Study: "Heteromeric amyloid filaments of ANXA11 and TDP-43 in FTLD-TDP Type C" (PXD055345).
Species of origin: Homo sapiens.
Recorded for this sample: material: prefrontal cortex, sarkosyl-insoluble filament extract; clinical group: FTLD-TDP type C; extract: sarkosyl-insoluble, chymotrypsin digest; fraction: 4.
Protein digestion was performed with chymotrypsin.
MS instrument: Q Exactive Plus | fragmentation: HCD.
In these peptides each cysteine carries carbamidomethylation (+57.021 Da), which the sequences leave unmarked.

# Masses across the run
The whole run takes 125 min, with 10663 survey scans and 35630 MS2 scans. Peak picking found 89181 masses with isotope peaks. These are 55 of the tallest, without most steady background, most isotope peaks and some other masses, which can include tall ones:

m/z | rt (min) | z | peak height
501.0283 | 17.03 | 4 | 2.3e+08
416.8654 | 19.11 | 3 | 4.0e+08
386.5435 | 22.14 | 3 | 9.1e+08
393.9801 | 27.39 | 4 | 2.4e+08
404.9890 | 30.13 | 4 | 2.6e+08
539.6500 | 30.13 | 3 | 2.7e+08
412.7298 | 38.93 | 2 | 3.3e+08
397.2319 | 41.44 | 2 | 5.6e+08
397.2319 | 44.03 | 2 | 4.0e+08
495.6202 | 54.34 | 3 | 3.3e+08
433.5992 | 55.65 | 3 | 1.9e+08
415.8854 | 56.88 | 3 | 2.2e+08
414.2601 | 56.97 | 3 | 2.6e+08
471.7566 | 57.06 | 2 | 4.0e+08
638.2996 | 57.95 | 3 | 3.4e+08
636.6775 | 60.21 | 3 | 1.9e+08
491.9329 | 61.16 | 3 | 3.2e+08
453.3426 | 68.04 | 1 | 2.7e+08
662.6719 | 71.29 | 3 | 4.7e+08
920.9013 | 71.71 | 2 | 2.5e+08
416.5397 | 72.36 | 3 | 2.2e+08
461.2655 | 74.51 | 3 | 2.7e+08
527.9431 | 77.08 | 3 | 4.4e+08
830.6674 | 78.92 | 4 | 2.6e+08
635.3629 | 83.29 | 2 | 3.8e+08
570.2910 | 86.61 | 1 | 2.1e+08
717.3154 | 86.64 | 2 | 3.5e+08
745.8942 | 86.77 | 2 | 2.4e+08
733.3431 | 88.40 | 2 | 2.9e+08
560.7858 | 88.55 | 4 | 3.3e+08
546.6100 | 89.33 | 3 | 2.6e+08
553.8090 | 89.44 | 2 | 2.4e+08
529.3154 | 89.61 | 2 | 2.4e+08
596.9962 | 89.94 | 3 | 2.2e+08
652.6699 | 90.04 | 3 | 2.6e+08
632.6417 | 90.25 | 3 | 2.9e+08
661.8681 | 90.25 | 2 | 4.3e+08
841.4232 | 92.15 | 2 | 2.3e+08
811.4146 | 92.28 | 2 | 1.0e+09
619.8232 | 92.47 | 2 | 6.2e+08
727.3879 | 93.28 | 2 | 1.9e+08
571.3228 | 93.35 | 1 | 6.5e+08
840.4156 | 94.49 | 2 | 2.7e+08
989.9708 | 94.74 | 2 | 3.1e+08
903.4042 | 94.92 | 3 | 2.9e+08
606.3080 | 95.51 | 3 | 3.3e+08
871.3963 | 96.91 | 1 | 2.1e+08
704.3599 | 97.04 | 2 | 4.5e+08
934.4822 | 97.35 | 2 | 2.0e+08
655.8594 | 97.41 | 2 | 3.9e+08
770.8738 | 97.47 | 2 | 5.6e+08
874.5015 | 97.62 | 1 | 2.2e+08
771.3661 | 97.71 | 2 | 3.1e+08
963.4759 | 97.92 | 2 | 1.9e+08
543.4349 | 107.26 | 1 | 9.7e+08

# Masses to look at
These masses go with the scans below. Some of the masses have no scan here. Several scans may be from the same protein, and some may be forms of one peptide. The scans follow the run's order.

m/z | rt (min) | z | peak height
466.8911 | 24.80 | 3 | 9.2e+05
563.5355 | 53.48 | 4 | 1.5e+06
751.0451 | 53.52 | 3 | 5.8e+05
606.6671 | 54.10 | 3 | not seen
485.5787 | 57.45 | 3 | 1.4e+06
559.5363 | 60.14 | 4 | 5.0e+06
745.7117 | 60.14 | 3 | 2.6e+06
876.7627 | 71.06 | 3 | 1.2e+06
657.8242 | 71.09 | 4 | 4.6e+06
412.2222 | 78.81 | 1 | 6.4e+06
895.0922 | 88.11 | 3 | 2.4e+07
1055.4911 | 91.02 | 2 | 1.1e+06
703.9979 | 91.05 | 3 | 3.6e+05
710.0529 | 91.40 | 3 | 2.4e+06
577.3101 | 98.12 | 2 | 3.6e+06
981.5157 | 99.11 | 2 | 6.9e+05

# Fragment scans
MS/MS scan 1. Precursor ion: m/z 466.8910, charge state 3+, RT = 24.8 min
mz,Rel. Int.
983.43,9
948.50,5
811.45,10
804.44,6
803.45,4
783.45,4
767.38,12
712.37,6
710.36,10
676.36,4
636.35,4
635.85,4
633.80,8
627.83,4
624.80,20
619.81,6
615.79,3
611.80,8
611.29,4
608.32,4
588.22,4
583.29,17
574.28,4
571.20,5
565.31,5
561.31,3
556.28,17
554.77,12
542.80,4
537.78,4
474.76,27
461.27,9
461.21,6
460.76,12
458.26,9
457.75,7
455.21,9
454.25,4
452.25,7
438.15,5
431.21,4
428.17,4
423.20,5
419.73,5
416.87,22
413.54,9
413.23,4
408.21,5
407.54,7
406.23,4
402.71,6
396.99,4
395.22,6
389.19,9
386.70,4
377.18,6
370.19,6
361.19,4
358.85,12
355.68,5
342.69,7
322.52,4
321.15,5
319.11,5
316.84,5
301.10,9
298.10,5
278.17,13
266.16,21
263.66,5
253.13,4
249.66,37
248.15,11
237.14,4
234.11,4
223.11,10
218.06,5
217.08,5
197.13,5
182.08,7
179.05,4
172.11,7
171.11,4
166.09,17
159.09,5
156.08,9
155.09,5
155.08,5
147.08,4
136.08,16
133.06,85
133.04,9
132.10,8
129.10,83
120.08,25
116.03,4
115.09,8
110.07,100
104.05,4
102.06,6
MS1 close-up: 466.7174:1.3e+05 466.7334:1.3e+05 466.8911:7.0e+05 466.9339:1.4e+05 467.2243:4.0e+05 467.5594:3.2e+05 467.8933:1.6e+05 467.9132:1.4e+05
First choice: HKFLGEVHCGTN [0.99]
Source protein: Protein-arginine deiminase type-2 (PADI2, Q9Y2J8)
Ions assigned:
102.06  immonium E
110.07  immonium H
116.03  y1-NH3
120.08  immonium F
133.04  immonium C(cam)
133.06  y1
217.08  y2-NH3
234.11  y2
248.15  b2-H2O
263.66  b4(2+)
266.16  b2
301.10  internal CGT-H2O
319.11  internal CGT
395.22  b3-H2O
406.23  b7(2+)
413.23  b3
428.17  y8-H2O(2+)
461.21  prec-NH3(3+)
474.76  b8(2+)
554.77  b9(2+)
571.20  y5-NH3
574.28  b10-H2O(2+)
583.29  b10(2+)
588.22  y5
624.80  b11-H2O(2+)
633.80  b11(2+)
712.37  b6
783.45  a7
811.45  b7
948.50  b8

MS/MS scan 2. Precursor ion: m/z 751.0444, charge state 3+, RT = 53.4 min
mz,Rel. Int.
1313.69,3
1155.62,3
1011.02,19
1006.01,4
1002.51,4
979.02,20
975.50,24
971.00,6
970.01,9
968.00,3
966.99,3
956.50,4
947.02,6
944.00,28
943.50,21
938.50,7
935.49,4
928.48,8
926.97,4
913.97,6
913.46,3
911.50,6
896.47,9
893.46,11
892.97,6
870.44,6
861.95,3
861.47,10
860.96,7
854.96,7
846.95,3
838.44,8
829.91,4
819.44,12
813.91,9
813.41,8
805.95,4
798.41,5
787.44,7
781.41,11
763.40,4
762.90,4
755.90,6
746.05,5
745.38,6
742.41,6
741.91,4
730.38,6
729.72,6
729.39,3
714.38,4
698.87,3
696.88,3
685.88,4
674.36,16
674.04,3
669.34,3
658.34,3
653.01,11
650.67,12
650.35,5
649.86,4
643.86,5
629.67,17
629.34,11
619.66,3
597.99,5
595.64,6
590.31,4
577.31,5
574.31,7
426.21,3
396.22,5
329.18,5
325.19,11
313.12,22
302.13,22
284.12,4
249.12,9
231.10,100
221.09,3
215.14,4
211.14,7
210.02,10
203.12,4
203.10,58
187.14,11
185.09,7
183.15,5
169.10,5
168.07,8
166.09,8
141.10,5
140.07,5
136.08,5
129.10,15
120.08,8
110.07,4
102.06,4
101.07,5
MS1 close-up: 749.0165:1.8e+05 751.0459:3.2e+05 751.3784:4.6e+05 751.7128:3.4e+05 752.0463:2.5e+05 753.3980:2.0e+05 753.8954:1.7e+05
First choice: TEAPLNPKANREKM[Oxidation]TQIM[Oxidation]F [0.90]
Source protein: Actin, cytoplasmic 2 (ACTG1, P63261) (or a close relative)
Ions assigned:
101.07  immonium Q
102.06  immonium E
120.08  immonium F
166.09  y1
203.10  a2
231.10  b2
249.12  y2-CH4SO
284.12  b3-H2O
302.13  b3
313.12  y2
325.19  internal PLN
396.22  internal APLN
426.21  y3
650.67  y16(3+)
781.41  y13-CH4SO(2+)
813.41  y13(2+)
813.91  y13(2+) M+1
870.44  y14(2+)
913.46  b16(2+)
913.97  b16(2+) M+1
926.97  y15(2+)
943.50  y16-CH4SO(2+)
944.00  y16-CH4SO(2+) M+1
966.99  y16-NH3(2+)
970.01  b17(2+)
975.50  y16(2+)
979.02  y17-CH4SO(2+)
1002.51  y17-NH3(2+)
1011.02  y17(2+)

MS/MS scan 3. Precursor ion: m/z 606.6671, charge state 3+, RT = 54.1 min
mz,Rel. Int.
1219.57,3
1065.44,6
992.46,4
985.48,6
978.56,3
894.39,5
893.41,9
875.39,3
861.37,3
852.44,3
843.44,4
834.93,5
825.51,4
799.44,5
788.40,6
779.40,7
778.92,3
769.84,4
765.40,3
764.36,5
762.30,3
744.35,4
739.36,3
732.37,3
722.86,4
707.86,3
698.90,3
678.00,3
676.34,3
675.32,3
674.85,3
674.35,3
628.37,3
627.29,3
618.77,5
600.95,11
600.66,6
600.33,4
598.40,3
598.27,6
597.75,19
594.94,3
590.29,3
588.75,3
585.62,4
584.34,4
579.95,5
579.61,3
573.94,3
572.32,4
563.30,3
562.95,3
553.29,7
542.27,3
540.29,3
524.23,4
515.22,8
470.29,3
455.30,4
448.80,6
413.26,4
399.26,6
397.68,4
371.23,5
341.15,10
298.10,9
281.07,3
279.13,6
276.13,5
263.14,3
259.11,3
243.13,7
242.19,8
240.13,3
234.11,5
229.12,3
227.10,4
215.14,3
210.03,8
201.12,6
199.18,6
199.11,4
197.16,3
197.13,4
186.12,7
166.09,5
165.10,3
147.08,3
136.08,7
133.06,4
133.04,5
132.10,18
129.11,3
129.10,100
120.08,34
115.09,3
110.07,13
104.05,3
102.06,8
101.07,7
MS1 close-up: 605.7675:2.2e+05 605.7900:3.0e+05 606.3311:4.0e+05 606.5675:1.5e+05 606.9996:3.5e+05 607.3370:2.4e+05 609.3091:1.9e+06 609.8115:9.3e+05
First choice: LKEVKNLVEKTNCEL via the M+1 peak [0.99]
Source protein: Protein-arginine deiminase type-2 (PADI2, Q9Y2J8)
Ions assigned:
102.06  immonium E
132.10  y1
133.04  immonium C(cam)
242.19  b2
243.13  y2-H2O
371.23  b3
413.26  b7(2+)
455.30  internal VKNL
470.29  b4
553.29  y9(2+)
598.40  b5
600.33  prec-H2O(3+)
600.66  prec-NH3(3+)
674.35  y11(2+)
674.85  y11(2+) M+1
698.90  b12(2+)
764.36  y6
778.92  b13(2+)
779.40  y13-H2O(2+)
788.40  y13(2+)
825.51  b7
834.93  b14-NH3(2+)
843.44  b14(2+)
852.44  y14(2+)
875.39  y7-H2O
893.41  y7
992.46  y8
1219.57  y10

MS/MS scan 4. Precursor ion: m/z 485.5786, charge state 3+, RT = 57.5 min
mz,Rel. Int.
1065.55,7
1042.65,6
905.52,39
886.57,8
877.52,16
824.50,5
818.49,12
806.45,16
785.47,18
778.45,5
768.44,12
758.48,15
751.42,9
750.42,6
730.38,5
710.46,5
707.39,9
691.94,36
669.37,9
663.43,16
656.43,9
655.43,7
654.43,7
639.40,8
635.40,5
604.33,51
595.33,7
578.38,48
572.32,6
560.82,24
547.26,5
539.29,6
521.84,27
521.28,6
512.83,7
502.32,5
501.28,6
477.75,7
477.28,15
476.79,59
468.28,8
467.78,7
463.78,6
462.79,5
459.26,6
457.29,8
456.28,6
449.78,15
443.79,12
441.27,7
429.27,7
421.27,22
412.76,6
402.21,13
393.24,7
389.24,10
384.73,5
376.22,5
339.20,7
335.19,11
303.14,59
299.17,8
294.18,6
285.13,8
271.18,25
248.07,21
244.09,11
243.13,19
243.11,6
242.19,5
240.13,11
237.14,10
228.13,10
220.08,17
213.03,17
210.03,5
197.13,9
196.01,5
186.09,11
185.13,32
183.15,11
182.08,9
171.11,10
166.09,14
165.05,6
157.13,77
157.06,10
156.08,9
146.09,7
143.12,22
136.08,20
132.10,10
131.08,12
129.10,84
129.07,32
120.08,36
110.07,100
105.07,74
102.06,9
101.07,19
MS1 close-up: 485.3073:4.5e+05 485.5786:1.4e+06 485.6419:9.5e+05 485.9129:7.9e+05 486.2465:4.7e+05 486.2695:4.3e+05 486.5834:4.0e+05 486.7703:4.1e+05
First choice: SCSPRPTPAVVHF [0.99]
Source protein: Tensin-2 (TNS2, Q63HR2)
Ions assigned:
110.07  immonium H
120.08  immonium F
166.09  y1
220.08  a2
248.07  b2
285.13  y2-H2O
303.14  y2
335.19  y6(2+)
402.21  y3
501.28  y4
560.82  y10(2+)
572.32  y5
595.33  y11-H2O(2+)
604.33  y11(2+)
669.37  y6

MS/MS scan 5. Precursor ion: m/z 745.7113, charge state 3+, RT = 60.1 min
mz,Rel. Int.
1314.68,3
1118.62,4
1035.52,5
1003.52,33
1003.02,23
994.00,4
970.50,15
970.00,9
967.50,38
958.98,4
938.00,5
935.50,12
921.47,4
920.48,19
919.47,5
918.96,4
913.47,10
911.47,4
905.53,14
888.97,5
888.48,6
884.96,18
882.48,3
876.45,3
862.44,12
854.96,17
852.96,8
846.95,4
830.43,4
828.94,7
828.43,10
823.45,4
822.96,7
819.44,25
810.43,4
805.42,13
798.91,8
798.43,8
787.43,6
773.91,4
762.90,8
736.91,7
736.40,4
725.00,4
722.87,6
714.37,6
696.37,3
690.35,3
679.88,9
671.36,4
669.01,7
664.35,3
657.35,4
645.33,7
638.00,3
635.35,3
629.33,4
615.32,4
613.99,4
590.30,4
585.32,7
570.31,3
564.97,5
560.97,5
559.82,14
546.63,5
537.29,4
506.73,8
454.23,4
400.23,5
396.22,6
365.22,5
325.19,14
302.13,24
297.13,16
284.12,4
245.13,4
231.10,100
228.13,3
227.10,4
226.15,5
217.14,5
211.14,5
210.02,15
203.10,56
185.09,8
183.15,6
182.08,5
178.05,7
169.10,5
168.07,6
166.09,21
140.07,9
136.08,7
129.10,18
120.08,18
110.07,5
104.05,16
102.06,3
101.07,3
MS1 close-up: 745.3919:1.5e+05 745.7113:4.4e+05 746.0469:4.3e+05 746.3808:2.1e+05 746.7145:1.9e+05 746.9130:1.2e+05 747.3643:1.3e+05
Against scan 2, this peptide measures about 16.00 Da lighter. The peaks in common include scan 2's b2, b3, b16(2+), b17(2+) and y1. Shifted by that mass, divided by the ion's charge: scan 2's y2 to 297.13, y13(2+) to 805.42, y14(2+) to 862.44, y16(2+) to 967.50, y16(3+) to 645.33.
First choice: TEAPLNPKANREKM[Oxidation]TQIMF [0.99]
Source protein: Actin, cytoplasmic 2 (ACTG1, P63261) (or a close relative)
Ions assigned:
101.07  immonium Q
102.06  immonium E
104.05  immonium M
120.08  immonium F
166.09  y1
169.10  internal AP
183.15  internal PL-CO
203.10  a2
211.14  internal PL
217.14  internal IM-CO
226.15  internal PK
228.13  internal LN
231.10  b2
245.13  internal IM
284.12  b3-H2O
297.13  y2
302.13  b3
325.19  internal PLN
396.22  internal APLN
645.33  y16(3+)
669.01  y17(3+)
798.91  b14(2+)
805.42  y13(2+)
830.43  y14-CH4SO(2+)
862.44  y14(2+)
913.47  b16(2+)
935.50  y16-CH4SO(2+)
958.98  y16-NH3(2+)
967.50  y16(2+)
970.00  b17(2+)
970.50  b17(2+) M+1
994.00  y17-H2O(2+)
1003.02  y17(2+)
1003.52  y17(2+) M+1
1035.52  b18(2+)

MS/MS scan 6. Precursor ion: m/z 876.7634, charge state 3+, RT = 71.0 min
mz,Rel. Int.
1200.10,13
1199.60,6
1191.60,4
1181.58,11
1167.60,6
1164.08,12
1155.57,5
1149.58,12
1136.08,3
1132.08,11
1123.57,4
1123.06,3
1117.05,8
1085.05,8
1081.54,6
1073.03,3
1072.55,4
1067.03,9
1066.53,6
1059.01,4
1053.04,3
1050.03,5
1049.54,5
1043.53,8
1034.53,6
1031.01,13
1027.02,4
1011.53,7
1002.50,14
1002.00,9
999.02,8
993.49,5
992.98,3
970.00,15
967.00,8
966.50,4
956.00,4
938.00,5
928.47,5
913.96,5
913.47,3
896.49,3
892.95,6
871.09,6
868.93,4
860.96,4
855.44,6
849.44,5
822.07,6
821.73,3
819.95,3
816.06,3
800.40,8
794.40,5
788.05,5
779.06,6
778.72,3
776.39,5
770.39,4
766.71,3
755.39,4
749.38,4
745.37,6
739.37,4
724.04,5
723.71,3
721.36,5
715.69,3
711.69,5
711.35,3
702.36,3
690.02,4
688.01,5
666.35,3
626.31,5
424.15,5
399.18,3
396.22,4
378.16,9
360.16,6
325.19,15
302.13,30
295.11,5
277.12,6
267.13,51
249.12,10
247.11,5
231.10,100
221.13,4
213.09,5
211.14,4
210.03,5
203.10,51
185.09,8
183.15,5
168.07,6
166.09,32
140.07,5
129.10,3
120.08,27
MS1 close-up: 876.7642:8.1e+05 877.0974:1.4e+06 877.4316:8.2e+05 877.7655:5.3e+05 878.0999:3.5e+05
Against scan 2, the neutral mass is about 377.16 Da heavier. Recurring here: that scan's b2, b3, b16(2+), b17(2+) and y1. Moved by the same mass, divided by the ion's charge: scan 2's y13(2+) to 1002.00 (y16(2+) here), y14(2+) to 1059.01 (y17(2+) here), y16(2+) to 1164.08 (y19(2+) here), y16(3+) to 776.39 (y19(3+) here), y17(2+) to 1199.60 (y20(2+) here).
First choice: TEAPLNPKANREKM[Oxidation]TQIM[Oxidation]FETF [0.99]
Source protein: Actin, cytoplasmic 2 (ACTG1, P63261) (or a close relative)
Ions assigned:
120.08  immonium F
166.09  y1
183.15  internal PL-CO
203.10  a2
211.14  internal PL
213.09  b2-H2O
231.10  b2
249.12  y2-H2O
267.13  y2
277.12  internal FE
295.11  internal M[Oxidation]F
302.13  b3
325.19  internal PLN
378.16  y3-H2O
396.22  internal APLN
399.18  b4
424.15  internal M[Oxidation]FE
626.31  b6
776.39  y19(3+)
849.44  b15(2+)
855.44  prec-CH4SO(3+)
871.09  prec-NH3(3+)
913.47  b16(2+)
913.96  b16(2+) M+1
970.00  b17(2+)
992.98  y16-H2O(2+)
1002.00  y16(2+)
1002.50  y16(2+) M+1
1034.53  b18-H2O(2+)
1043.53  b18(2+)
1059.01  y17(2+)
1117.05  b19(2+)
1132.08  y19-CH4SO(2+)
1155.57  y19-NH3(2+)
1164.08  y19(2+)
1167.60  y20-CH4SO(2+)
1181.58  b20(2+)
1199.60  y20(2+)
1200.10  y20(2+) M+1

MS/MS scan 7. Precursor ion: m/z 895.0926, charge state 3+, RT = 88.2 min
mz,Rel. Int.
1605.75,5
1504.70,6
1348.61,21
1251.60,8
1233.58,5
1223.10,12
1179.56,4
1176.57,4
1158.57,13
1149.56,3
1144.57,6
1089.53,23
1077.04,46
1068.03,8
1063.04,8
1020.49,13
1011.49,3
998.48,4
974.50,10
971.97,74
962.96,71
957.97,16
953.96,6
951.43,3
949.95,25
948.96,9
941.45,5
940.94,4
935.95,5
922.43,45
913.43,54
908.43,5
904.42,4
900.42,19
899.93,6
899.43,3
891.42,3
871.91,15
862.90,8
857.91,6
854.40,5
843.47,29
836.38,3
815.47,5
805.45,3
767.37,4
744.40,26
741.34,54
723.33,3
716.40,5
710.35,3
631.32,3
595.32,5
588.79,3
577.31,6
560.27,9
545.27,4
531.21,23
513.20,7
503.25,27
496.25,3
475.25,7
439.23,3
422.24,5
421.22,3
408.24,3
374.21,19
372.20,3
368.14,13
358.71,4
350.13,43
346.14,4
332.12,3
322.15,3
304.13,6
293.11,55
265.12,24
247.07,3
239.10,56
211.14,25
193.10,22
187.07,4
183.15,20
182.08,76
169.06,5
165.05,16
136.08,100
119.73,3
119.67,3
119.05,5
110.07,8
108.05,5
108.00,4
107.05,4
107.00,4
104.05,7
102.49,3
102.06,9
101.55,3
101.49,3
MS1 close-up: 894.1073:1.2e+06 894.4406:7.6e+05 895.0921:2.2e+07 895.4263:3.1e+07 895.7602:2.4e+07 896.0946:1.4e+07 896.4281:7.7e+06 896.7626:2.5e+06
First choice: ASGRTTGIVMDSGDGVTHTVPIYEGY [0.99]
Source protein: Actin, cytoplasmic 2 (ACTG1, P63261) (or a close relative)
Ions assigned:
102.06  immonium E
104.05  immonium M
110.07  immonium H
136.08  immonium Y
169.06  internal EG-H2O
182.08  y1
183.15  internal PI-CO
187.07  internal EG
211.14  internal PI
239.10  y2
247.07  internal MD
265.12  internal YE-CO
293.11  internal YE
346.14  internal VMD
350.13  y3-H2O
368.14  y3
372.20  b4
374.21  internal PIY
422.24  b9(2+)
439.23  internal VTHT
503.25  internal PIYE
513.20  y4-H2O
531.21  y4
545.27  b11(2+)
560.27  internal PIYEG
588.79  b12(2+)
631.32  b7
716.40  a8
723.33  y6-H2O
741.34  y6
744.40  b8
815.47  a9
843.47  b9
862.90  b18-H2O(2+)
871.91  b18(2+)
913.43  b19-H2O(2+)
922.43  b19(2+)
941.45  y8
962.96  b20-H2O(2+)
971.97  b20(2+)
974.50  b10
1011.49  b21-H2O(2+)
1020.49  b21(2+)
1068.03  b22-H2O(2+)
1077.04  b22(2+)
1089.53  b11
1149.56  b23-H2O(2+)
1158.57  b23(2+)
1176.57  b12
1179.56  y10
1223.10  b24(2+)
1233.58  b13
1251.60  b25(2+)
1348.61  b14
1504.70  b16
1605.75  b17

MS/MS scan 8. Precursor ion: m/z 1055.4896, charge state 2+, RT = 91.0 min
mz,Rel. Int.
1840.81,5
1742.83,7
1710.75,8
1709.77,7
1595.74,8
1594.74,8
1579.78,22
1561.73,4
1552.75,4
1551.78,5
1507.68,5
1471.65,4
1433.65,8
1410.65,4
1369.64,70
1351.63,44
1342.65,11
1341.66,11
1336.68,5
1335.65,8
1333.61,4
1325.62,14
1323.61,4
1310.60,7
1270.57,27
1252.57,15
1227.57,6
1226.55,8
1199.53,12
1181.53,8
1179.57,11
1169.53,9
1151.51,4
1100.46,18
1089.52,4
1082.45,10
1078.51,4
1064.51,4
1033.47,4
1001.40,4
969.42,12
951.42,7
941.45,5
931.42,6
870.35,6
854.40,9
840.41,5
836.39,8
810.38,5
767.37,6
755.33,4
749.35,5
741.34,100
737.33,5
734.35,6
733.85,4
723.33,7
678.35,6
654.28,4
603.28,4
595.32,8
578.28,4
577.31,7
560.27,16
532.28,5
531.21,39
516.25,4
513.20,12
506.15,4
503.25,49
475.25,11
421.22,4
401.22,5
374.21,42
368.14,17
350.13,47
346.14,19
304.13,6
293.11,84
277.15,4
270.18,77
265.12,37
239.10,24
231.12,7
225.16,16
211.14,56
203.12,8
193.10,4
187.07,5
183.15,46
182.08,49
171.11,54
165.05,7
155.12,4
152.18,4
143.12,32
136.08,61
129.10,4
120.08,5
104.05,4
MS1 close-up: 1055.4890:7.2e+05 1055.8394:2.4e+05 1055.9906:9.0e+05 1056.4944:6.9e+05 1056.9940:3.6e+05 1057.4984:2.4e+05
Relative to scan 7, the neutral mass is about 573.29 Da lighter. The peaks in common include that scan's y1, y2, y3, y4, y6, y8 and y10. Shifted by that mass: that scan's b8 to 171.11 (b2 here), b9 to 270.18 (b3 here), b10 to 401.22 (b4 here), b11 to 516.25 (b5 here), b12 to 603.28 (b6 here).
First choice: GIVMDSGDGVTHTVPIYEGY [0.99]
Source protein: Actin, cytoplasmic 2 (ACTG1, P63261) (or a close relative)
Ions assigned:
104.05  immonium M
136.08  immonium Y
143.12  a2
171.11  b2
182.08  y1
183.15  internal PI-CO
187.07  internal EG
203.12  internal VM-CO
211.14  internal PI
231.12  internal VM
239.10  y2
265.12  internal YE-CO
270.18  b3
277.15  internal IY
293.11  internal YE
346.14  internal VMD
350.13  y3-H2O
368.14  y3
374.21  internal PIY
401.22  b4
503.25  internal PIYE
513.20  y4-H2O
516.25  b5
531.21  y4
560.27  internal PIYEG
603.28  b6
723.33  y6-H2O
733.85  b15(2+)
734.35  b15(2+) M+1
741.34  y6
840.41  y7
931.42  b10
941.45  y8
1078.51  y9
1151.51  b12-H2O
1169.53  b12
1179.57  y10
1252.57  b13-H2O
1270.57  b13
1335.65  y12
1351.63  b14-H2O
1369.64  b14
1507.68  y14
1551.78  a16
1579.78  b16
1594.74  y15
1595.74  y15 M+1
1709.77  y16
1742.83  b17
1840.81  y17

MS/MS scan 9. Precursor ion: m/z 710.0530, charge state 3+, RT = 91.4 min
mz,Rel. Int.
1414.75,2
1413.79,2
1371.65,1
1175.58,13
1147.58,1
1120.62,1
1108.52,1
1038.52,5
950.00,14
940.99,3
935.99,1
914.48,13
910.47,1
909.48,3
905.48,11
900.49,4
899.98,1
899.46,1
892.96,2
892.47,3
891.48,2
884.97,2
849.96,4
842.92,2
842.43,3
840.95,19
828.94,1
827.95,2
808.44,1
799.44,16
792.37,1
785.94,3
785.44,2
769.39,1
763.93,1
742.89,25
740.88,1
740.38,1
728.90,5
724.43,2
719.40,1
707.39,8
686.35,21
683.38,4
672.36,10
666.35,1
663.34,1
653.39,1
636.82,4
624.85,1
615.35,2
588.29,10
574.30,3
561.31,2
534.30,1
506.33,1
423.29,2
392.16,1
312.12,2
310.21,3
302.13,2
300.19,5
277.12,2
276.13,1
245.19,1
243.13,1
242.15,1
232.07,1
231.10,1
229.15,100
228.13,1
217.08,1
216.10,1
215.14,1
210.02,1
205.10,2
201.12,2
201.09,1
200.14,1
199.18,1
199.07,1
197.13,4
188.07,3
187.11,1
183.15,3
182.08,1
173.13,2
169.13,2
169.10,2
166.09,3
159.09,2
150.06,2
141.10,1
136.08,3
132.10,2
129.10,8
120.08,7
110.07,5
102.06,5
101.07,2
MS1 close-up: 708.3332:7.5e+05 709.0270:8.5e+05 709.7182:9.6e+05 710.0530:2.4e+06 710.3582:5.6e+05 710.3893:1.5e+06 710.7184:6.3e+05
First choice: NELRVAPEEHPVLLTEAPL via the M+1 peak [0.99]
Source protein: Actin, cytoplasmic 2 (ACTG1, P63261) (or a close relative)
Ions assigned:
102.06  immonium E
110.07  immonium H
132.10  y1
141.10  internal AP-CO
169.10  internal AP
169.13  internal PV-CO
197.13  internal PV
201.09  internal EA
215.14  internal LT
216.10  a2
229.15  y2
231.10  internal TE
243.13  internal EL
300.19  y3
302.13  internal TEA
310.21  internal PVL
423.29  internal PVLL
588.29  b10(2+)
636.82  b11(2+)
653.39  internal PVLLTE
666.35  b6-NH3
683.38  b6
686.35  b12(2+)
742.89  b13(2+)
799.44  b14(2+)
840.95  b15-H2O(2+)
849.96  b15(2+)
905.48  b16-H2O(2+)
909.48  b8
914.48  b16(2+)
940.99  b17-H2O(2+)
950.00  b17(2+)
1038.52  b9
1147.58  a10
1175.58  b10

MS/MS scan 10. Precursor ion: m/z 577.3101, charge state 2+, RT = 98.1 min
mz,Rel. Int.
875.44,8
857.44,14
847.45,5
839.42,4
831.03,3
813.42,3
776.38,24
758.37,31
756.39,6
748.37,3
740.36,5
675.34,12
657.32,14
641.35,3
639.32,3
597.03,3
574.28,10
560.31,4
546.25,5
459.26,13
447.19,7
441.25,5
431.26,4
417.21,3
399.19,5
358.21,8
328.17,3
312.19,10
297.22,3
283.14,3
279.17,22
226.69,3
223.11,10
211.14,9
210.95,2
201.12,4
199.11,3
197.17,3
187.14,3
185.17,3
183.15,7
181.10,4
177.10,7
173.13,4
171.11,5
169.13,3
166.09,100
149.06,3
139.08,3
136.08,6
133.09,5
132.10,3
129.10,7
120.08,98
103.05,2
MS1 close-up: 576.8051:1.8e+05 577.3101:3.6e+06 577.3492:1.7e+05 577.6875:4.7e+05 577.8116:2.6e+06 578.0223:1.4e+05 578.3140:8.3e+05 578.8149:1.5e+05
First choice: TPIFTDTVIF [0.99]
Source protein: Protein-arginine deiminase type-2 (PADI2, Q9Y2J8)
Ions assigned:
120.08  immonium F
166.09  y1
171.11  a2
173.13  internal TV-CO
181.10  b2-H2O
183.15  internal PI-CO
199.11  b2
201.12  internal TV
211.14  internal PI
279.17  y2
312.19  b3
358.21  internal PIF
431.26  a4
441.25  b4-H2O
459.26  b4
560.31  b5
574.28  internal PIFTD
657.32  b6-H2O
675.34  b6
758.37  b7-H2O
776.38  b7
857.44  b8-H2O
875.44  b8

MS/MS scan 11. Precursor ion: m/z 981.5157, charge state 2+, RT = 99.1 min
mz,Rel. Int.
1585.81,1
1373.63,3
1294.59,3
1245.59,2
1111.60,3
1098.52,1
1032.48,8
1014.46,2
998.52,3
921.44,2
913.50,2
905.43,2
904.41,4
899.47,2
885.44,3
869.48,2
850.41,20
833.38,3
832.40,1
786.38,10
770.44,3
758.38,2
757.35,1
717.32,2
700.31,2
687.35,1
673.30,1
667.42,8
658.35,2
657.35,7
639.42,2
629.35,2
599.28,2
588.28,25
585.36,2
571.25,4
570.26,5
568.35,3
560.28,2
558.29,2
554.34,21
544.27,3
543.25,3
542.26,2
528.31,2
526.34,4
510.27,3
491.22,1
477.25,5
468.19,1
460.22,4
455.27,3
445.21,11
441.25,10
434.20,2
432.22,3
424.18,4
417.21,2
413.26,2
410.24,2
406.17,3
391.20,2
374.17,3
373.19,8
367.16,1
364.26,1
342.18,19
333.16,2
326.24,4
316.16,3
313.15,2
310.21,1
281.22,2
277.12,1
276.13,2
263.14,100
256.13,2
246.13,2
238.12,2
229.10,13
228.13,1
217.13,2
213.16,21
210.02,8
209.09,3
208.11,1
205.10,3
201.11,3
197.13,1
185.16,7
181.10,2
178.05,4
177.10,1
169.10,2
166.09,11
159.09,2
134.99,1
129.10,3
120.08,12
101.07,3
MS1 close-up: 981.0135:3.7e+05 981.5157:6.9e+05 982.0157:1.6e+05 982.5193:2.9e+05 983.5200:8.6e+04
First choice: VLIPMLPAFEPGTGFQPF via the M+1 peak [0.90]
Source protein: Tensin-2 (TNS2, Q63HR2)
Ions assigned:
101.07  immonium Q
120.08  immonium F
166.09  y1
169.10  internal PA
177.10  internal GF-CO
185.16  a2
201.11  internal PM-CO
205.10  internal GF
213.16  b2
229.10  internal PM
238.12  internal PGT-H2O
256.13  internal PGT
263.14  y2
276.13  internal FQ
277.12  internal FE
313.15  internal PGTG
316.16  internal PAF
326.24  b3
333.16  internal GFQ
342.18  internal IPM
373.19  y3-H2O
374.17  y3-NH3
391.20  y3
434.20  internal TGFQ
445.21  internal PAFE
455.27  internal LIPM
460.22  internal PGTGF
510.27  internal PMLPA
526.34  a5
542.26  internal PAFEP
554.34  b5
588.28  internal PGTGFQ
599.28  internal PAFEPG
639.42  a6
667.42  b6
832.40  y8-H2O
833.38  y8-NH3
850.41  y8

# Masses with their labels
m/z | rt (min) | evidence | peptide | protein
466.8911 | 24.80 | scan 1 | HKFLGEVHCGTN | PADI2
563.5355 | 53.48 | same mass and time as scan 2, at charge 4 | TEAPLNPKANREKM[Oxidation]TQIM[Oxidation]F | ACTG1 (or a close relative)
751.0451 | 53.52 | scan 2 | TEAPLNPKANREKM[Oxidation]TQIM[Oxidation]F | ACTG1 (or a close relative)
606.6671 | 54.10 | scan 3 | LKEVKNLVEKTNCEL via the M+1 peak | PADI2
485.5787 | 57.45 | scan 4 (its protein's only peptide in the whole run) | SCSPRPTPAVVHF | TNS2 (rests on one peptide)
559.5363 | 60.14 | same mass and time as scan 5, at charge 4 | TEAPLNPKANREKM[Oxidation]TQIMF | ACTG1 (or a close relative)
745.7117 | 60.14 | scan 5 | TEAPLNPKANREKM[Oxidation]TQIMF | ACTG1 (or a close relative)
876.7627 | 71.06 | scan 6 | TEAPLNPKANREKM[Oxidation]TQIM[Oxidation]FETF | ACTG1 (or a close relative)
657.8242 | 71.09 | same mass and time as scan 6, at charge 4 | TEAPLNPKANREKM[Oxidation]TQIM[Oxidation]FETF | ACTG1 (or a close relative)
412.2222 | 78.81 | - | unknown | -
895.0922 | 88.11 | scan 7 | ASGRTTGIVMDSGDGVTHTVPIYEGY | ACTG1 (or a close relative)
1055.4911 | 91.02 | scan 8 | GIVMDSGDGVTHTVPIYEGY | ACTG1 (or a close relative)
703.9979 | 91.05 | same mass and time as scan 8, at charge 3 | GIVMDSGDGVTHTVPIYEGY | ACTG1 (or a close relative)
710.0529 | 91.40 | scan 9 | NELRVAPEEHPVLLTEAPL via the M+1 peak | ACTG1 (or a close relative)
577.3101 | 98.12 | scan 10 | TPIFTDTVIF | PADI2
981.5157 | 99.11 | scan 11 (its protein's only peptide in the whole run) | VLIPMLPAFEPGTGFQPF via the M+1 peak | TNS2 (rests on one peptide)

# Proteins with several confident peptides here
- Scans 1, 3 and 10: 3 peptides of Protein-arginine deiminase type-2 (PADI2, Q9Y2J8). These scans cover residues 283-292, 321-335 and 639-650 of its 665 residues.
- Scans 2, 5, 6, 7, 8 and 9: 5 peptides of Actin, cytoplasmic 2 (ACTG1, P63261). These scans cover residues 92-127 and 144-169 of its 375 residues. Each could also come from a close relative.
- Scans 4 and 11: 2 peptides of Tensin-2 (TNS2, Q63HR2). These scans cover residues 307-324 and 1304-1316 of its 1409 residues.